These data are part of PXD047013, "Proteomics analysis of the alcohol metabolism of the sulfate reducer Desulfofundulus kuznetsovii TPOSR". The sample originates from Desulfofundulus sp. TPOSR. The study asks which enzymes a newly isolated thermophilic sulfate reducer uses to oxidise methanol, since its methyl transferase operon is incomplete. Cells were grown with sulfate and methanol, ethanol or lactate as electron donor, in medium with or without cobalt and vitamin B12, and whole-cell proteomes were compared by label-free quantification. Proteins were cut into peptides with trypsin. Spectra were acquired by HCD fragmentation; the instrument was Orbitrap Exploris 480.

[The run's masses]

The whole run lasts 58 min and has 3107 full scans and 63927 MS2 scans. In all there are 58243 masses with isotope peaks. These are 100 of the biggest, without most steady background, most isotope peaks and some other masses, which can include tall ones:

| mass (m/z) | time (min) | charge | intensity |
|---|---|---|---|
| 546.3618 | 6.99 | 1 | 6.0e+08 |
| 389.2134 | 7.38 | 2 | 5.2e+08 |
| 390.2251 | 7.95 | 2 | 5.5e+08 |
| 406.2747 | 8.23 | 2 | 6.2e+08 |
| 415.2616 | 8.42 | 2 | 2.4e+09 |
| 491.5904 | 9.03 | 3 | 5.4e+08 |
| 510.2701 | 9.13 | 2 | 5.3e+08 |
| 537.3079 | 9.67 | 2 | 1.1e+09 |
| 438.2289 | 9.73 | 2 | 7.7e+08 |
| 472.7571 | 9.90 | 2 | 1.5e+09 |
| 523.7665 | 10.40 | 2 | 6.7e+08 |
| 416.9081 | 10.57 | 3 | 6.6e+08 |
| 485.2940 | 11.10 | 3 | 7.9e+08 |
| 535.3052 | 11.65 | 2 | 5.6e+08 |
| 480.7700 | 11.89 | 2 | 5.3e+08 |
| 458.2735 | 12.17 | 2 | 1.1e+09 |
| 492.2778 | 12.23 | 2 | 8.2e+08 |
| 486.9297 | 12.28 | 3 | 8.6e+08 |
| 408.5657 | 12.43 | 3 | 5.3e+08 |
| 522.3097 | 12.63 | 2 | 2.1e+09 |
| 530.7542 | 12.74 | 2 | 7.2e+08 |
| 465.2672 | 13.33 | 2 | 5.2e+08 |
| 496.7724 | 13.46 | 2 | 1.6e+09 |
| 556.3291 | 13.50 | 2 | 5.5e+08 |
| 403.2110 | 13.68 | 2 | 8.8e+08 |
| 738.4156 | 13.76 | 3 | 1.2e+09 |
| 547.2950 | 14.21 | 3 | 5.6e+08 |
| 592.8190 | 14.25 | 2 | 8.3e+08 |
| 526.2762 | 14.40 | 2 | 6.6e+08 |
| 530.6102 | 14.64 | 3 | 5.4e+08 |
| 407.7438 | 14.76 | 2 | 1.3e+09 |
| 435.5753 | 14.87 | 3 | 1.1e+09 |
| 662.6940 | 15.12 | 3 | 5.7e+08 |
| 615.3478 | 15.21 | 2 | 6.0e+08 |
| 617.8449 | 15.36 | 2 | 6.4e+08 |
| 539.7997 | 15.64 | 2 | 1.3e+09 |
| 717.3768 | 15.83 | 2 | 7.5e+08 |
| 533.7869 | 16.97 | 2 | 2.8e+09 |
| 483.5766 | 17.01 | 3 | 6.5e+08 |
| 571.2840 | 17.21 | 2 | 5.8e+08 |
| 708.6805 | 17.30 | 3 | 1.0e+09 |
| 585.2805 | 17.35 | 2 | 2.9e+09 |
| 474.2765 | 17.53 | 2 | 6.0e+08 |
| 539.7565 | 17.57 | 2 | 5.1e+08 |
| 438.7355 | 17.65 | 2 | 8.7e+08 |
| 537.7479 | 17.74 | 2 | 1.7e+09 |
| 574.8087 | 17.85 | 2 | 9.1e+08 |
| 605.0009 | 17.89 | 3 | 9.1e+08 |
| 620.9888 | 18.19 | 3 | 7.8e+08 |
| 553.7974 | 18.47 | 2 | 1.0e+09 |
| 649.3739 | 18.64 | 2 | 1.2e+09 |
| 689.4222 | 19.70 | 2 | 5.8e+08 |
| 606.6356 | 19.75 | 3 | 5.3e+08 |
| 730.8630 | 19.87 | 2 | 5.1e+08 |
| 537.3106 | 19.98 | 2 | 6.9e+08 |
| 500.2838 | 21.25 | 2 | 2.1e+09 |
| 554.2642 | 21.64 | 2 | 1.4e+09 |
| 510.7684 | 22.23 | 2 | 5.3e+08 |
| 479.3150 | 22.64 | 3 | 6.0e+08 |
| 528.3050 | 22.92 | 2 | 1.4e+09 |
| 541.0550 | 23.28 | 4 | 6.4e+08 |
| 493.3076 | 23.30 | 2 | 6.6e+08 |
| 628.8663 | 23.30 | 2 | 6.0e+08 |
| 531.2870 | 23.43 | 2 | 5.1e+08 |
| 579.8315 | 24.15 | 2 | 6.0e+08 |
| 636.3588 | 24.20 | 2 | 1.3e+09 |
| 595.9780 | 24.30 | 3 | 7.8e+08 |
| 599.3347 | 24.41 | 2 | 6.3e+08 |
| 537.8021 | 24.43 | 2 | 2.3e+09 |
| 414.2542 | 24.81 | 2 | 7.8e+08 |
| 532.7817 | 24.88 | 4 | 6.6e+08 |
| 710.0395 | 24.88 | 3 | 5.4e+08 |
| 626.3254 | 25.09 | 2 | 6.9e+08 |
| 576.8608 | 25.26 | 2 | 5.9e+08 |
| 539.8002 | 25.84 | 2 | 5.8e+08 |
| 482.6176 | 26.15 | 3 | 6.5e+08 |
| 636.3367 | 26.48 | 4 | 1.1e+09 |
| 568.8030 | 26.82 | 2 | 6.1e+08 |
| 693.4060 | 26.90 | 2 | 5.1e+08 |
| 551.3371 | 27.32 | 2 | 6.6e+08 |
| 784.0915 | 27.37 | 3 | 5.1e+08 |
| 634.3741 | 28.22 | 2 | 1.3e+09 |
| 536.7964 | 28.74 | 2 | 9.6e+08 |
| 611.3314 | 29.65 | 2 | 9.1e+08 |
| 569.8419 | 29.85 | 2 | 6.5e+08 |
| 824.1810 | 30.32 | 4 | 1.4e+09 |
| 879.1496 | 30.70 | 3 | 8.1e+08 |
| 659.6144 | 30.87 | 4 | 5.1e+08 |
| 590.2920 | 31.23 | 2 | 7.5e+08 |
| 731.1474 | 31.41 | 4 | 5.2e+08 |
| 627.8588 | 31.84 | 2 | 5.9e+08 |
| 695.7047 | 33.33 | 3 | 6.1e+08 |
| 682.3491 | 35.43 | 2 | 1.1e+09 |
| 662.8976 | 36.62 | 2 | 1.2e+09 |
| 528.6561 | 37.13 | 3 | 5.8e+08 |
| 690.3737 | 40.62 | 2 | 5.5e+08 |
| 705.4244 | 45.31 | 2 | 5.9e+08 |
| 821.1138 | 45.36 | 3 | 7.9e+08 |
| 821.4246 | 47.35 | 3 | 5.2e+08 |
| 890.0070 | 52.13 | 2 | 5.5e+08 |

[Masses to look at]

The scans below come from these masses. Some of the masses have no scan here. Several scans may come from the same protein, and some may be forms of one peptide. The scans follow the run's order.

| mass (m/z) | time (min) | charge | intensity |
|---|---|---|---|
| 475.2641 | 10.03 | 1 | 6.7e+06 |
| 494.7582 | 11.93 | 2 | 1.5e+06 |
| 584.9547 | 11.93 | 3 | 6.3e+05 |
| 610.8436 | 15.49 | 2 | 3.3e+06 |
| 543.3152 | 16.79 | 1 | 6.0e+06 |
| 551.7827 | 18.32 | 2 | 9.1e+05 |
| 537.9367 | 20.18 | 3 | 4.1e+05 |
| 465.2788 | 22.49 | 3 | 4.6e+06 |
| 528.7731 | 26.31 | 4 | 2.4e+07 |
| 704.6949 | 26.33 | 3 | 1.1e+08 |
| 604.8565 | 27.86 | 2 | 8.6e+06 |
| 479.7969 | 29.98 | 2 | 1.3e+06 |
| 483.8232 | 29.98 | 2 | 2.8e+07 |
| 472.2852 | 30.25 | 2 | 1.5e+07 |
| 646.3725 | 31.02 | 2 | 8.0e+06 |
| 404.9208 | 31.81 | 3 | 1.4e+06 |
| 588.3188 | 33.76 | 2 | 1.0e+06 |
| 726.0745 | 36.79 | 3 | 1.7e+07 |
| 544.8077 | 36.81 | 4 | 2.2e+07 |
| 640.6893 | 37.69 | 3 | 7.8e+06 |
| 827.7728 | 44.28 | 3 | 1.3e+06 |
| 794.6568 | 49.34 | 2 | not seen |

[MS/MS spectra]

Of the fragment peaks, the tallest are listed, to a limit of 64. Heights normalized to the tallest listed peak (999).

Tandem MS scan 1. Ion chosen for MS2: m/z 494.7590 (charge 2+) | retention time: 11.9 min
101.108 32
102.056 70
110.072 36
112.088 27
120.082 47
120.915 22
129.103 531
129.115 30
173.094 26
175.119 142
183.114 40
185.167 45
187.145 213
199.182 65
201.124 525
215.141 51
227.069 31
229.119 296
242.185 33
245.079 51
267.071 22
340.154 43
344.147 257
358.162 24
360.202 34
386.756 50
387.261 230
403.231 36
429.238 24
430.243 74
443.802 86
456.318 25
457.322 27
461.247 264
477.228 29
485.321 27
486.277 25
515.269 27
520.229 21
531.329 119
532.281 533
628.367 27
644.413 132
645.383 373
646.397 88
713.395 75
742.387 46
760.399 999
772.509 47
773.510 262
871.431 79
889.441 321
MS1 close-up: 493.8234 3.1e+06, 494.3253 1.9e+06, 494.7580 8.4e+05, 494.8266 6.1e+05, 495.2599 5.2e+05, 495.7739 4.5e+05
Rank 1: VEDLATNAR
Probability correct: 99%
Assigned peaks:
175.119 → y1
360.202 → y3
461.247 → y4
532.281 → y5
760.399 → y7
889.441 → y8
229.119 → b2
344.147 → b3
742.387 → y7-H2O
871.431 → y8-H2O
201.124 → a2
173.094 → int AT
227.069 → int ED-H2O
245.079 → int ED
340.154 → int EDL-H2O
358.162 → int EDL
102.056 → imm E
112.088 → imm R-NH3
129.115 → imm R
Likely interfering peptide: TLKIKVER/2 at m/z 493.82, with b2 215.141, y3 403.231, b4 456.318, y4 531.329, y5 644.413, y6 772.509

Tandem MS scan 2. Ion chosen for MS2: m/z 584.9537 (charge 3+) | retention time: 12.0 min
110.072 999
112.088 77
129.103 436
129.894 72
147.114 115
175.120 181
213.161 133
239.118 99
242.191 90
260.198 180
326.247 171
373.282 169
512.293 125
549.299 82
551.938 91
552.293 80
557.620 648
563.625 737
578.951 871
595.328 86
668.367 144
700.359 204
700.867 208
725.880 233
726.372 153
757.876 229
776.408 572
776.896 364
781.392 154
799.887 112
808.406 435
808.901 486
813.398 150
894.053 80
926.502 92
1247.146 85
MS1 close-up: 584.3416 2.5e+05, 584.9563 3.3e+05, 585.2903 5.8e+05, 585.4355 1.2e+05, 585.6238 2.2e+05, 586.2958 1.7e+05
Rank 1: no reliable match

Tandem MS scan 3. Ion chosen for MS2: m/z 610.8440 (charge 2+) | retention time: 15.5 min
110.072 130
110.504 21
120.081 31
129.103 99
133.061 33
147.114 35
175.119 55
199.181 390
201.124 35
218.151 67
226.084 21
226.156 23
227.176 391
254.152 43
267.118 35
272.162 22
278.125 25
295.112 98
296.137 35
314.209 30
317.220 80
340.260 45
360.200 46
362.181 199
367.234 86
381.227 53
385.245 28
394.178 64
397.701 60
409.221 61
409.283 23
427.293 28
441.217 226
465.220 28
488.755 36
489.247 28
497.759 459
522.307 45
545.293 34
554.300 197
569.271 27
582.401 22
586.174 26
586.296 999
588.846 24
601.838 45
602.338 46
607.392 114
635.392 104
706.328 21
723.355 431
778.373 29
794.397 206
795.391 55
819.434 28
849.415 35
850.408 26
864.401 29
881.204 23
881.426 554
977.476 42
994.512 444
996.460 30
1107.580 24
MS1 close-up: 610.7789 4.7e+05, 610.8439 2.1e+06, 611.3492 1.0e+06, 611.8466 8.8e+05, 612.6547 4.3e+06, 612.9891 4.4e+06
Rank 1: LLLSAHPENAR
Probability correct: 99%
Assigned peaks:
175.119 → y1
360.200 → y3
489.247 → y4
586.296 → y5
723.355 → y6
362.181 → y6++
794.397 → y7
397.701 → y7++
881.426 → y8
441.217 → y8++
994.512 → y9
497.759 → y9++
554.300 → y10++
227.176 → b2
340.260 → b3
427.293 → b4
635.392 → b6
569.271 → y5-NH3
706.328 → y6-NH3
864.401 → y8-NH3
977.476 → y9-NH3
488.755 → y9-H2O++
545.293 → y10-H2O++
409.283 → b4-H2O
199.181 → a2
607.392 → a6
601.838 → parent-H2O++
201.124 → int LS
254.152 → int LSA-H2O
272.162 → int LSA
278.125 → int SAH-H2O
296.137 → int SAH
314.209 → int LLS
385.245 → int LLSA
409.221 → int LSAH
110.072 → imm H
602.338 → parent-H2O++ 13C

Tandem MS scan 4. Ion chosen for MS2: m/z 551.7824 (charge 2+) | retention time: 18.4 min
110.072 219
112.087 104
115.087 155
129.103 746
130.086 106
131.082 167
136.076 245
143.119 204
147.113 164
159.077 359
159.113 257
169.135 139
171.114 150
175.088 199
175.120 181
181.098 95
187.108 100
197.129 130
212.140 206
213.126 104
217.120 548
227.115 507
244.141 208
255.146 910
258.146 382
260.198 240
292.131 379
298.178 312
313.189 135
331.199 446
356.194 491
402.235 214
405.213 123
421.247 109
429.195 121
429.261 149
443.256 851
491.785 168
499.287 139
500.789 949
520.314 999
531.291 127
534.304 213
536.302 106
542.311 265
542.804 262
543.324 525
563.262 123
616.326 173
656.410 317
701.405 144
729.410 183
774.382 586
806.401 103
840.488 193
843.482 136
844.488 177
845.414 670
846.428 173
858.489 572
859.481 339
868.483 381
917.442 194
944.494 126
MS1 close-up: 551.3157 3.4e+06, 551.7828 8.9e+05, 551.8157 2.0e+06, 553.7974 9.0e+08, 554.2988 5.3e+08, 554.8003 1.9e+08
Rank 1: SAVAGWEAPSK
Probability correct: 99%
Assigned peaks:
147.113 → y1
331.199 → y3
402.235 → y4
774.382 → y7
845.414 → y8
944.494 → y9
159.077 → b2
258.146 → b3
129.103 → y1-H2O
130.086 → y1-NH3
217.120 → y2-NH3
313.189 → y3-H2O
131.082 → a2

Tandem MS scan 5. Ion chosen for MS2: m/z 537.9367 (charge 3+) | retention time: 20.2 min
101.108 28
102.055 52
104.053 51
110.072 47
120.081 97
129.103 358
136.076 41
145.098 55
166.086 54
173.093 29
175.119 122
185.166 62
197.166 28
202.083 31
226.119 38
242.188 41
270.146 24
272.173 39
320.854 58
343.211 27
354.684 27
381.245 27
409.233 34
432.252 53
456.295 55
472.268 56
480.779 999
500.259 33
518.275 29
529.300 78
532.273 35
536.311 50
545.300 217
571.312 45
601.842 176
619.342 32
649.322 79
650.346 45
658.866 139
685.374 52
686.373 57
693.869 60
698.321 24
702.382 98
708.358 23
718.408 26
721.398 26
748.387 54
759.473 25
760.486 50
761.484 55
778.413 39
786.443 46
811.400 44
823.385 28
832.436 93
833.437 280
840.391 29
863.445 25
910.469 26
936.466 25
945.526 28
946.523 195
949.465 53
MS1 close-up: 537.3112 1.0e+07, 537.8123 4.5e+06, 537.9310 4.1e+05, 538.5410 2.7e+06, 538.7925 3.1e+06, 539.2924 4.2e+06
Rank 1: QFSDVVIDHANNPR
Probability correct: 75%
Assigned peaks:
175.119 → y1
272.173 → y2
500.259 → y4
708.358 → y6
354.684 → y6++
823.385 → y7
936.466 → y8
518.275 → y9++
110.072 → imm H
120.081 → imm F

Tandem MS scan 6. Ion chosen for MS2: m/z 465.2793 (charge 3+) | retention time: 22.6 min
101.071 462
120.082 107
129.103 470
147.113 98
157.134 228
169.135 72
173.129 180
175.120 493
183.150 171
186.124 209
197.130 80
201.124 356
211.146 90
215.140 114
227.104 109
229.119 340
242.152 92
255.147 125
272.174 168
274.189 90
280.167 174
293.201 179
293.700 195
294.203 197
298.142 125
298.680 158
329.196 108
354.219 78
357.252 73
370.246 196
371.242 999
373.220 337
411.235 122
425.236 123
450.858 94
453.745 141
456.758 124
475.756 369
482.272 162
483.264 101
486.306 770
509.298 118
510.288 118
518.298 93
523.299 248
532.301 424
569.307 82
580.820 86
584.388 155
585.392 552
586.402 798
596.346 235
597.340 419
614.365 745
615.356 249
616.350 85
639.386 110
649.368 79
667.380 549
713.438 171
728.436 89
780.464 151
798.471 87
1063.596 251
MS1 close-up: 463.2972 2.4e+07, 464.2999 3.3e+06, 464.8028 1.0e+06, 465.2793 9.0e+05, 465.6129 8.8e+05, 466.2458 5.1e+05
Rank 1: GKALPEALQITPR
Probability correct: 99%
Assigned peaks:
175.120 → y1
272.174 → y2
373.220 → y3
486.306 → y4
614.365 → y5
186.124 → b2
370.246 → b4
596.346 → b6
667.380 → b7
780.464 → b8
255.147 → y2-NH3
597.340 → y5-NH3
298.680 → y5-H2O++
649.368 → b7-H2O
639.386 → a7
298.142 → int PEA
101.071 → imm Q

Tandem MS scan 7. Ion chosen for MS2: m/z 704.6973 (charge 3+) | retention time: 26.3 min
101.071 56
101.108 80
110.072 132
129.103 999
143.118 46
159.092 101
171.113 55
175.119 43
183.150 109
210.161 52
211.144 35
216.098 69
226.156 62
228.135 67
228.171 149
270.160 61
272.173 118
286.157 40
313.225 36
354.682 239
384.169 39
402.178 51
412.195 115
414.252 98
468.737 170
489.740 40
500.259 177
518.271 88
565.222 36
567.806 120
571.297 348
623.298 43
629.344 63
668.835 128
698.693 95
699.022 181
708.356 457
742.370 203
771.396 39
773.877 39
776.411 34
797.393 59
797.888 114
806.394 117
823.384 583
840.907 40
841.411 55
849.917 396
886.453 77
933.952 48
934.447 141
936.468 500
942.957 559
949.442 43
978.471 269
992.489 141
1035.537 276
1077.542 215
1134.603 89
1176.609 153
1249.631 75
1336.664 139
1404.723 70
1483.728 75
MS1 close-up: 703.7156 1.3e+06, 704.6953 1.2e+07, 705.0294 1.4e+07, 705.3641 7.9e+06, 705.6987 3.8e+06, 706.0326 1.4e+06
Rank 1: KVWSQFSDVVIDHANNPR
Probability correct: 99%
Assigned peaks:
175.119 → y1
272.173 → y2
500.259 → y4
571.297 → y5
708.356 → y6
354.682 → y6++
823.384 → y7
412.195 → y7++
936.468 → y8
468.737 → y8++
1035.537 → y9
518.271 → y9++
1134.603 → y10
567.806 → y10++
1249.631 → y11
1336.664 → y12
668.835 → y12++
1483.728 → y13
742.370 → y13++
806.394 → y14++
849.917 → y15++
942.957 → y16++
992.489 → y17++
228.171 → b2
414.252 → b3
629.344 → b5
776.411 → b6
978.471 → b8
489.740 → b8++
1077.542 → b9
1176.609 → b10
1404.723 → b12
771.396 → b13++
797.393 → y14-H2O++
797.888 → y14-NH3++
840.907 → y15-H2O++
841.411 → y15-NH3++
933.952 → y16-H2O++
934.447 → y16-NH3++
210.161 → b2-H2O
211.144 → b2-NH3
101.108 → a1
698.693 → parent-H2O+++
699.022 → parent-NH3+++
216.098 → int SQ
286.157 → int VW
384.169 → int WSQ-H2O
402.178 → int WSQ
101.071 → imm Q
110.072 → imm H
159.092 → imm W

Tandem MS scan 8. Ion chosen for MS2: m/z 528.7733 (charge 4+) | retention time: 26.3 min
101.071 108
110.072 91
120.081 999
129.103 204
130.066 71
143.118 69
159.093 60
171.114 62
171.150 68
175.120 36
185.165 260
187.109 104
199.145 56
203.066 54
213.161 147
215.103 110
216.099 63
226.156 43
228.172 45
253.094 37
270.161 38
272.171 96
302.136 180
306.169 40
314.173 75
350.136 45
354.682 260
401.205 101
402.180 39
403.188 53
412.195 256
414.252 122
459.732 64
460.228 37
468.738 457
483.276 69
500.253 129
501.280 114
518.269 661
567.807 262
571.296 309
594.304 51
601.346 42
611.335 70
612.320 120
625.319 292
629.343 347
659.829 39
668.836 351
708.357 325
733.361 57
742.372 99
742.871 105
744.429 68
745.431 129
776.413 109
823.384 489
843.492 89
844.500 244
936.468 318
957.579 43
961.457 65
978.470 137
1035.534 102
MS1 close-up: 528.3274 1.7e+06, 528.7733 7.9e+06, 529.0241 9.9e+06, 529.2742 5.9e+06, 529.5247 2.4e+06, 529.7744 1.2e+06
Same neutral mass as scan 7, in a different charge state and at about the same time. The peaks in common include that scan's y7++, y8, y8++, y9, y9++, y10++, y12++ and y13++.
Rank 1: KVWSQFSDVVIDHANNPR
Probability correct: 99%
Assigned peaks:
175.120 → y1
272.171 → y2
571.296 → y5
708.357 → y6
354.682 → y6++
823.384 → y7
412.195 → y7++
936.468 → y8
468.738 → y8++
1035.534 → y9
518.269 → y9++
567.807 → y10++
625.319 → y11++
668.836 → y12++
742.372 → y13++
228.172 → b2
414.252 → b3
501.280 → b4
629.343 → b5
776.413 → b6
978.470 → b8
403.188 → y7-H2O++
459.732 → y8-H2O++
460.228 → y8-NH3++
659.829 → y12-H2O++
733.361 → y13-H2O++
483.276 → b4-H2O
611.335 → b5-H2O
612.320 → b5-NH3
306.169 → b5-H2O++
601.346 → a5
171.150 → int VV-CO
185.165 → int VI-CO
187.109 → int DV-CO
199.145 → int VV
203.066 → int SD
213.161 → int VI
215.103 → int DV
216.099 → int SQ
253.094 → int DH
302.136 → int SDV
314.173 → int DVV
350.136 → int FSD
401.205 → int SDVV
402.180 → int WSQ
101.071 → imm Q
110.072 → imm H
120.081 → imm F
159.093 → imm W
742.871 → y13++ 13C

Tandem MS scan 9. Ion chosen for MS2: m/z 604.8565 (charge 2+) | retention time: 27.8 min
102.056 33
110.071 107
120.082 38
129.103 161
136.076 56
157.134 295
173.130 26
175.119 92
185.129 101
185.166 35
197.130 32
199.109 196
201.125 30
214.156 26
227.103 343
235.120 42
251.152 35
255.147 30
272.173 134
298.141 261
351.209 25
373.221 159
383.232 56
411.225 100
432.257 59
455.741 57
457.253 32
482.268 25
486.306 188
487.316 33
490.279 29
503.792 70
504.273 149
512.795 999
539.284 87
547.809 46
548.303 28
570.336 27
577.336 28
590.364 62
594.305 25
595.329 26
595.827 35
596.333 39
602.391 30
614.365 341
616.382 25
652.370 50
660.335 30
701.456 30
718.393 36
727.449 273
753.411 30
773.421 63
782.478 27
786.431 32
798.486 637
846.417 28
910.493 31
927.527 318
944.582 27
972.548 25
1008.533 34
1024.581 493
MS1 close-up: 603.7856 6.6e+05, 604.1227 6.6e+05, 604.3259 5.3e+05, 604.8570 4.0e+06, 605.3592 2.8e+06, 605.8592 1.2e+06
Relative to scan 6, the neutral mass is about 185.12 Da lighter. Recurring here: that scan's y1, y2, y3, y4 and y5. Shifted by that mass: that scan's b4 to 185.129 (b2 here), b6 to 411.225 (b4 here).
Rank 1: ALPEALQITPR
Probability correct: 99%
Assigned peaks:
175.119 → y1
272.173 → y2
373.221 → y3
486.306 → y4
614.365 → y5
727.449 → y6
798.486 → y7
927.527 → y8
1024.581 → y9
512.795 → y9++
185.129 → b2
411.225 → b4
255.147 → y2-NH3
503.792 → y9-H2O++
577.336 → b6-H2O
157.134 → a2
383.232 → a4
199.109 → int TP
227.103 → int PE
298.141 → int PEA
539.284 → int PEALQ
652.370 → int PEALQI
102.056 → imm E

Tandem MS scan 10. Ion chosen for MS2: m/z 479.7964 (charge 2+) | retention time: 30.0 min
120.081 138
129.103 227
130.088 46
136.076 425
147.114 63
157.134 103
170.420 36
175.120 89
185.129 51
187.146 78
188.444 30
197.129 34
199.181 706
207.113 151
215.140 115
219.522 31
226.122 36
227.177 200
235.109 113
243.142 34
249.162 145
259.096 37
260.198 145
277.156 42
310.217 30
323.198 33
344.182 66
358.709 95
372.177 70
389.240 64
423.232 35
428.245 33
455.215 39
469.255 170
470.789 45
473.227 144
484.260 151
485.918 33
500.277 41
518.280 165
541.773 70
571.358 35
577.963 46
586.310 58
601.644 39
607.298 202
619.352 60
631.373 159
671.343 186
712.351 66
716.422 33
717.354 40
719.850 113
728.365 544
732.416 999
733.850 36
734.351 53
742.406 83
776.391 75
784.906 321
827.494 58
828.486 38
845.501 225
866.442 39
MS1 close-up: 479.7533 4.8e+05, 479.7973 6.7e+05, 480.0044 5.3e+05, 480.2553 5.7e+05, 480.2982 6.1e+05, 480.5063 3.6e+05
Rank 1: LLTLEELK
Probability correct: 99%
Assigned peaks:
147.114 → y1
260.198 → y2
389.240 → y3
518.280 → y4
631.373 → y5
732.416 → y6
845.501 → y7
227.177 → b2
129.103 → y1-H2O
130.088 → y1-NH3
500.277 → y4-H2O
827.494 → y7-H2O
828.486 → y7-NH3
310.217 → b3-H2O
199.181 → a2
470.789 → parent-H2O++
344.182 → int TLE
372.177 → int LEE
473.227 → int TLEE

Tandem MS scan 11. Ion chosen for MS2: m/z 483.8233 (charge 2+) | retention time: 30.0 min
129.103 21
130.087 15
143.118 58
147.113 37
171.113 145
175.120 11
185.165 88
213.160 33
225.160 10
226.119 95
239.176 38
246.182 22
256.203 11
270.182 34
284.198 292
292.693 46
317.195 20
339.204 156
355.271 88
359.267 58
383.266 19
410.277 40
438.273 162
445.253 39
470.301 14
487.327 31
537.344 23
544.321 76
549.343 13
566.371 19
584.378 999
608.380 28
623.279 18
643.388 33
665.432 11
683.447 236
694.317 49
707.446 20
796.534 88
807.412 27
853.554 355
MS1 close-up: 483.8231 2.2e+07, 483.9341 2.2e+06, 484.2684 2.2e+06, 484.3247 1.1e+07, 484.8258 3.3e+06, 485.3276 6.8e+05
Rank 1: LGLVPQLVK
Probability correct: 99%
Assigned peaks:
147.113 → y1
246.182 → y2
359.267 → y3
487.327 → y4
584.378 → y5
292.693 → y5++
683.447 → y6
796.534 → y7
853.554 → y8
171.113 → b2
284.198 → b3
383.266 → b4
608.380 → b6
129.103 → y1-H2O
130.087 → y1-NH3
470.301 → y4-NH3
143.118 → a2
256.203 → a3
355.271 → a4
185.165 → int LV-CO
213.160 → int LV
226.119 → int PQ
270.182 → int GLV
339.204 → int PQL
438.273 → int LVPQ

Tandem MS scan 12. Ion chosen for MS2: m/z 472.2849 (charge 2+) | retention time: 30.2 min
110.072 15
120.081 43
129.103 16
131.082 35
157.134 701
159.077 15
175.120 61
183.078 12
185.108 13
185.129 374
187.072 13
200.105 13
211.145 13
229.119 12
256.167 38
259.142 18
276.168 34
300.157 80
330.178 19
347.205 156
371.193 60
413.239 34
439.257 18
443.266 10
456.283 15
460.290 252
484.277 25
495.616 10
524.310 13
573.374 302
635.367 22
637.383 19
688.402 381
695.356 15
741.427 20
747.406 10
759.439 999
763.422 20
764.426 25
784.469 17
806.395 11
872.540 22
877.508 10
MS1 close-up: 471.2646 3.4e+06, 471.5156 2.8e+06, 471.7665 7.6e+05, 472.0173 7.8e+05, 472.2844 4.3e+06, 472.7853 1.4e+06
Rank 1: ALADLLTAR
Probability correct: 95%
Assigned peaks:
175.120 → y1
347.205 → y3
460.290 → y4
573.374 → y5
688.402 → y6
759.439 → y7
185.129 → b2
256.167 → b3
371.193 → b4
484.277 → b5
330.178 → y3-NH3
443.266 → y4-NH3
741.427 → y7-H2O
157.134 → a2
456.283 → a5
159.077 → int AD-CO
187.072 → int AD
229.119 → int DL
300.157 → int LAD
413.239 → int LADL

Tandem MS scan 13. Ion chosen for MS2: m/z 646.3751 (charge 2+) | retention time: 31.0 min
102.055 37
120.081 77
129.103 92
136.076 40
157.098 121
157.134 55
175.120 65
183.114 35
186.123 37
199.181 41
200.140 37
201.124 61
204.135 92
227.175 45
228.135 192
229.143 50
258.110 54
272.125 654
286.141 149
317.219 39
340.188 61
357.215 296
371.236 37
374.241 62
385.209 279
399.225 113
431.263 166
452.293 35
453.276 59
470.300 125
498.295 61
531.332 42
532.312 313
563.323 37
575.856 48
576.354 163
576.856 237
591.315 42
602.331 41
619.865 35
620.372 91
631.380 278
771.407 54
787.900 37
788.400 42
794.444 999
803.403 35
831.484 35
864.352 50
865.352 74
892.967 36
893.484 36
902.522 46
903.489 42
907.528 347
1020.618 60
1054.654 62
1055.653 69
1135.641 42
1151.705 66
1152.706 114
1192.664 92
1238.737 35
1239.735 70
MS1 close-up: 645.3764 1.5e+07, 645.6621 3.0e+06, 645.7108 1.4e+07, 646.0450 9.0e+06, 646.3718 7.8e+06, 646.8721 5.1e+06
Rank 1: VGDLIYVTGGLGK
Probability correct: 90%
Assigned peaks:
204.135 → y2
317.219 → y3
374.241 → y4
431.263 → y5
532.312 → y6
631.380 → y7
794.444 → y8
907.528 → y9
1020.618 → y10
1135.641 → y11
1192.664 → y12
157.098 → b2
272.125 → b3
385.209 → b4
498.295 → b5
186.123 → y2-H2O
357.215 → y4-NH3
129.103 → a2
470.300 → a5
183.114 → int VT-H2O
199.181 → int LI-CO
201.124 → int VT
227.175 → int LI
228.135 → int GGL
286.141 → int GDL
399.225 → int GDLI
136.076 → imm Y

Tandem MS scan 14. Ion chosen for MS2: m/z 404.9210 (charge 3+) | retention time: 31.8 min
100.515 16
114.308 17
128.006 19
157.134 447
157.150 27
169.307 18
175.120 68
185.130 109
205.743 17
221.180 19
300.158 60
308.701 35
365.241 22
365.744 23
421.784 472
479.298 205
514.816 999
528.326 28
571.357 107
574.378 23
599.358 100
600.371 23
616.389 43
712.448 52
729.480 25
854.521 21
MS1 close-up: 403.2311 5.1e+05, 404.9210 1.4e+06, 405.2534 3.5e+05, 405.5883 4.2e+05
Compared with scan 12, this peptide measures about 269.19 Da heavier. Recurring here: that scan's b2 and y1. Shifted by that mass: that scan's y3 to 616.389 (y5 here), y4 to 729.480 (y6 here).
Rank 1: ALADLLTARLR
Probability correct: 99%
Assigned peaks:
175.120 → y1
616.389 → y5
308.701 → y5++
729.480 → y6
365.241 → y6++
421.784 → y7++
479.298 → y8++
514.816 → y9++
571.357 → y10++
185.130 → b2
599.358 → y5-NH3
712.448 → y6-NH3
157.134 → a2
300.158 → int LAD

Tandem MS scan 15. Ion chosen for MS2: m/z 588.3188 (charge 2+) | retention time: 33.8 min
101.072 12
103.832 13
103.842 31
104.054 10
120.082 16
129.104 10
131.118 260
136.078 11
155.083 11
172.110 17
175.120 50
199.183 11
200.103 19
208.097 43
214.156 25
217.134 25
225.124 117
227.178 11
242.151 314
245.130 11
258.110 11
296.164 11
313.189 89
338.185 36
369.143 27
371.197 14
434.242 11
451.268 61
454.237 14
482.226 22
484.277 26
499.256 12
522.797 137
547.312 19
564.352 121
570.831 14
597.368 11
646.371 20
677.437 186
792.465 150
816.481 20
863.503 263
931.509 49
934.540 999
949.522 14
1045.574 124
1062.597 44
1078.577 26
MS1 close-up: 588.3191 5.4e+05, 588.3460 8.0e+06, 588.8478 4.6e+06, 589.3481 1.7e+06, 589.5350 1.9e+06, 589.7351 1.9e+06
Rank 1: PFDGLVMAAVR
Probability correct: 90%
Assigned peaks:
175.120 → y1
646.371 → y6
816.481 → y8
931.509 → y9
1078.577 → y10
245.130 → b2
217.134 → a2
104.054 → imm M
120.082 → imm F

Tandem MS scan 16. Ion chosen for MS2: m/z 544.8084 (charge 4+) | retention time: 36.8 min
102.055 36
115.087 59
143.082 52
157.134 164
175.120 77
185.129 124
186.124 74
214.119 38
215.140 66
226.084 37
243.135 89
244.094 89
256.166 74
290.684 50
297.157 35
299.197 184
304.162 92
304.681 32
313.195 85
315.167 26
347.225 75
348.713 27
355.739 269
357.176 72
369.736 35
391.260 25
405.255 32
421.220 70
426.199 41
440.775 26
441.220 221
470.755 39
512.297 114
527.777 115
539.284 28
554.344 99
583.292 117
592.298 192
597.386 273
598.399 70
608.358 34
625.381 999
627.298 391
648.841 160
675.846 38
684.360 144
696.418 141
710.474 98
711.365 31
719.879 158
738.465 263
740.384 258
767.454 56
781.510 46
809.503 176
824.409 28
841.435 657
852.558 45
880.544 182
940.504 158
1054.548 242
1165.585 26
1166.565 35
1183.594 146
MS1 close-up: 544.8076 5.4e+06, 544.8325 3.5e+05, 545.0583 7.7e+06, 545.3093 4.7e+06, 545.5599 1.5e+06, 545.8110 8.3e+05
Rank 1: ILRGNALAALENVTLWHER
Probability correct: 75%
Assigned peaks:
175.120 → y1
304.162 → y2
441.220 → y3
627.298 → y4
740.384 → y5
841.435 → y6
421.220 → y6++
940.504 → y7
470.755 → y7++
1054.548 → y8
527.777 → y8++
1183.594 → y9
592.298 → y9++
648.841 → y10++
684.360 → y11++
719.879 → y12++
554.344 → b5
625.381 → b6
313.195 → b6++
738.465 → b7
369.736 → b7++
809.503 → b8
405.255 → b8++
880.544 → b9
440.775 → b9++
824.409 → y6-NH3
1165.585 → y9-H2O
1166.565 → y9-NH3
583.292 → y9-H2O++
675.846 → y11-NH3++
711.365 → y12-NH3++
608.358 → b6-NH3
304.681 → b6-NH3++
597.386 → a6
710.474 → a7
781.510 → a8
115.087 → int AA-CO
143.082 → int AA
157.134 → int AL-CO
185.129 → int AL
186.124 → int NV-CO
214.119 → int NV
215.140 → int TL
226.084 → int EN-H2O
243.135 → int LE
244.094 → int EN
256.166 → int ALA
297.157 → int NVT-H2O
315.167 → int NVT
357.176 → int LEN
102.055 → imm E

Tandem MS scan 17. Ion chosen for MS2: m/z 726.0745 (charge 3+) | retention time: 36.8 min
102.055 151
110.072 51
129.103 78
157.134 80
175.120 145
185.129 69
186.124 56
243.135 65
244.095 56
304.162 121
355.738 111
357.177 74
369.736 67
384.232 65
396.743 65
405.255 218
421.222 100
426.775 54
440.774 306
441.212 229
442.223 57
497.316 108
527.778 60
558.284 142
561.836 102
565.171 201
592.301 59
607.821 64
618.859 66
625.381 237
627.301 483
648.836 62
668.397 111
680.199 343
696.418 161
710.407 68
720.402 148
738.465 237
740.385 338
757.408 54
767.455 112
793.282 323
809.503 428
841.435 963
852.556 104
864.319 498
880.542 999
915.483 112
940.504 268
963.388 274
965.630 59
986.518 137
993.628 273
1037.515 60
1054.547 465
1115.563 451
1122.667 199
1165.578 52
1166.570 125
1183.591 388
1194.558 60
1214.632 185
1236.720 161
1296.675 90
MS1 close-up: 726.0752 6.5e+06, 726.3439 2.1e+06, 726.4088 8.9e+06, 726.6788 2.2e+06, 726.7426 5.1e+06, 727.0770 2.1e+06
Rank 1: ILRGNALAALENVTLWHER
Probability correct: 75%
Assigned peaks:
175.120 → y1
304.162 → y2
627.301 → y4
740.385 → y5
841.435 → y6
421.222 → y6++
940.504 → y7
1054.547 → y8
527.778 → y8++
1183.591 → y9
592.301 → y9++
1296.675 → y10
648.836 → y10++
625.381 → b6
738.465 → b7
369.736 → b7++
809.503 → b8
405.255 → b8++
880.542 → b9
440.774 → b9++
993.628 → b10
497.316 → b10++
1122.667 → b11
561.836 → b11++
1236.720 → b12
618.859 → b12++
668.397 → b13++
1037.515 → y8-NH3
1165.578 → y9-H2O
1166.570 → y9-NH3
396.743 → b8-NH3++
710.407 → b14-NH3++
965.630 → a10
720.402 → parent-NH3+++
157.134 → int AL-CO
185.129 → int AL
243.135 → int LE
244.095 → int EN
357.177 → int LEN
102.055 → imm E
110.072 → imm H

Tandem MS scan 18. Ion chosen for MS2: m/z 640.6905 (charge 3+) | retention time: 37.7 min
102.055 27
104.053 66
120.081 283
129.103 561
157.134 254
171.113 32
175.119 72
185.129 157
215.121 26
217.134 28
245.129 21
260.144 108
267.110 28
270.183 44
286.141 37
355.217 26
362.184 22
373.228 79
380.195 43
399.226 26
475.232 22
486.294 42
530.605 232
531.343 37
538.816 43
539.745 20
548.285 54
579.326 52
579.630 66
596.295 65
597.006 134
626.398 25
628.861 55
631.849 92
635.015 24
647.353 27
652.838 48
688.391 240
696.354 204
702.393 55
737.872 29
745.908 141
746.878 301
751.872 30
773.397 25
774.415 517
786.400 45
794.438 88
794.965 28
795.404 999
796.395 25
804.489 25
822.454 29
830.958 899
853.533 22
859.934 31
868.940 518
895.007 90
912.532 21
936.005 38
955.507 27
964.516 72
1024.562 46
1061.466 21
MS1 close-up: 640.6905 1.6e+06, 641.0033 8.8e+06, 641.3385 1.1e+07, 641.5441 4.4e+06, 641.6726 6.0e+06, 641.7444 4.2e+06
Rank 1: MKLGDLGEFGIIDRLSR
Probability correct: 90%
Assigned peaks:
175.119 → y1
531.343 → y4
538.816 → y9++
631.849 → y11++
688.391 → y12++
745.908 → y13++
774.415 → y14++
830.958 → y15++
895.007 → y16++
597.006 → y16+++
260.144 → b2
373.228 → b3
912.532 → y8-NH3
355.217 → b3-H2O
635.015 → parent-NH3+++
286.141 → int LGD
399.226 → int LGDL
102.055 → imm E
104.053 → imm M
120.081 → imm F

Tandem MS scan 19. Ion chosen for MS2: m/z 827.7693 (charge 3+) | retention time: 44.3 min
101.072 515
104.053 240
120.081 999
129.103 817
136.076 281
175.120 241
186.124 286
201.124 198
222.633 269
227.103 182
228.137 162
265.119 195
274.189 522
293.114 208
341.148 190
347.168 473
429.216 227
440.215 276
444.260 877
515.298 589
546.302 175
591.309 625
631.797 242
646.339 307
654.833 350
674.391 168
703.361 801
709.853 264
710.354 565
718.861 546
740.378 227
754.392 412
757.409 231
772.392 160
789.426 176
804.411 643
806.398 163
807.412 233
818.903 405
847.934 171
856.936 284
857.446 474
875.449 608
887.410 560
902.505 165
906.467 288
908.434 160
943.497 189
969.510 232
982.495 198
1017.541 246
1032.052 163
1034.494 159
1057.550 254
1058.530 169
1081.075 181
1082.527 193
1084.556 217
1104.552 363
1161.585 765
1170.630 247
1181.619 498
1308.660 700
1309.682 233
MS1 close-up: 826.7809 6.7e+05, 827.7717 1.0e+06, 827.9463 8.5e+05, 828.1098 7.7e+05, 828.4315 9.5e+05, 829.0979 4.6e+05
Rank 1: no confident match

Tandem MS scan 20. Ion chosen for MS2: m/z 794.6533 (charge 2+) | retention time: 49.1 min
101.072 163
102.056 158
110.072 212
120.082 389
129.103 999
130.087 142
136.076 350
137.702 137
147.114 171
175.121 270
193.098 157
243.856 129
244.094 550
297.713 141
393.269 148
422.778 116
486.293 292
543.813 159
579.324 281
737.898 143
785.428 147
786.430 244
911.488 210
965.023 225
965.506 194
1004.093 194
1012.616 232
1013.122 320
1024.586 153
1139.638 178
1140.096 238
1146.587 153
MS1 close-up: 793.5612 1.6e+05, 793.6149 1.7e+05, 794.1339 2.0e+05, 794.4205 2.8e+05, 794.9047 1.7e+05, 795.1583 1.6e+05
Rank 1: unknown

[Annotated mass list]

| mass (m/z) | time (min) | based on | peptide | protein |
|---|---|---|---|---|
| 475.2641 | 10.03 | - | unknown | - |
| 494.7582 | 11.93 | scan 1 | VEDLATNAR | Peptidase T-like protein (A0A1M6I7I3) |
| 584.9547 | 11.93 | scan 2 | unknown | - |
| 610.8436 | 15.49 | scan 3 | LLLSAHPENAR | rqcH |
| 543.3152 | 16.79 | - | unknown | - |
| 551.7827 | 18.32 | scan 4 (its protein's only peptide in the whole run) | SAVAGWEAPSK | Transcriptional regulator, contains XRE-family HTH domain (A0A1M6KZK6) (rests on one peptide) |
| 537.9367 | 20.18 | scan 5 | QFSDVVIDHANNPR (uncertain) | Nitrogen fixation protein NifU (A0A1M6I8N6), if the peptide is right |
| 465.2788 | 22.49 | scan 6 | GKALPEALQITPR | Nitrogen fixation protein NifU (A0A1M6I8N6) |
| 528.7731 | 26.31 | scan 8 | KVWSQFSDVVIDHANNPR | Nitrogen fixation protein NifU (A0A1M6I8N6) |
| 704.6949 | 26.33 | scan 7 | KVWSQFSDVVIDHANNPR | Nitrogen fixation protein NifU (A0A1M6I8N6) |
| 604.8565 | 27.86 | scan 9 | ALPEALQITPR | Nitrogen fixation protein NifU (A0A1M6I8N6) |
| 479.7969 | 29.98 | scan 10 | LLTLEELK | Uncharacterized protein (A0A1M6KKW4) |
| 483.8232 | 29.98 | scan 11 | LGLVPQLVK | Peptidase T-like protein (A0A1M6I7I3) |
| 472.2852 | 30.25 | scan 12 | ALADLLTAR | Peptidase T-like protein (A0A1M6I7I3) |
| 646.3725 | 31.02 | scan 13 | VGDLIYVTGGLGK | thiL |
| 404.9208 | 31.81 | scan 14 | ALADLLTARLR | Peptidase T-like protein (A0A1M6I7I3) |
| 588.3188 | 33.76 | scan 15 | PFDGLVMAAVR | rqcH |
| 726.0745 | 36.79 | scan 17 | ILRGNALAALENVTLWHER (uncertain) | - |
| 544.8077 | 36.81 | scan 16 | ILRGNALAALENVTLWHER (uncertain) | - |
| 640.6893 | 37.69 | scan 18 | MKLGDLGEFGIIDRLSR | thiL |
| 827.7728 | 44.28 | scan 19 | unknown | - |
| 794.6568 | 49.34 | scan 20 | unknown | - |

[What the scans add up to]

- Scans 1, 11, 12 and 14: 4 peptides of Peptidase T-like protein (SAMN02745219_02233, A0A1M6I7I3, Desulfofundulus thermosubterraneus). These scans cover residues 26-36, 308-316 and 352-360 of its 371 residues.
- Scans 3 and 15: 2 peptides of Rqc2 homolog RqcH (rqcH, A0A1M6BR34, Desulfofundulus thermosubterraneus). These scans cover residues 2-12 and 48-58 of its 585 residues.
- Scans 6, 7, 8 and 9: 3 peptides of Nitrogen fixation protein NifU (SAMN02745219_02249, A0A1M6I8N6, Desulfofundulus thermosubterraneus). These scans cover residues 15-32 and 91-103 of its 155 residues. Scan 5 may belong here too.
- Scans 13 and 18: 2 peptides of Thiamine-monophosphate kinase (thiL, A0A1M6JM03, Desulfofundulus thermosubterraneus). These scans cover residues 1-17 and 158-170 of its 335 residues.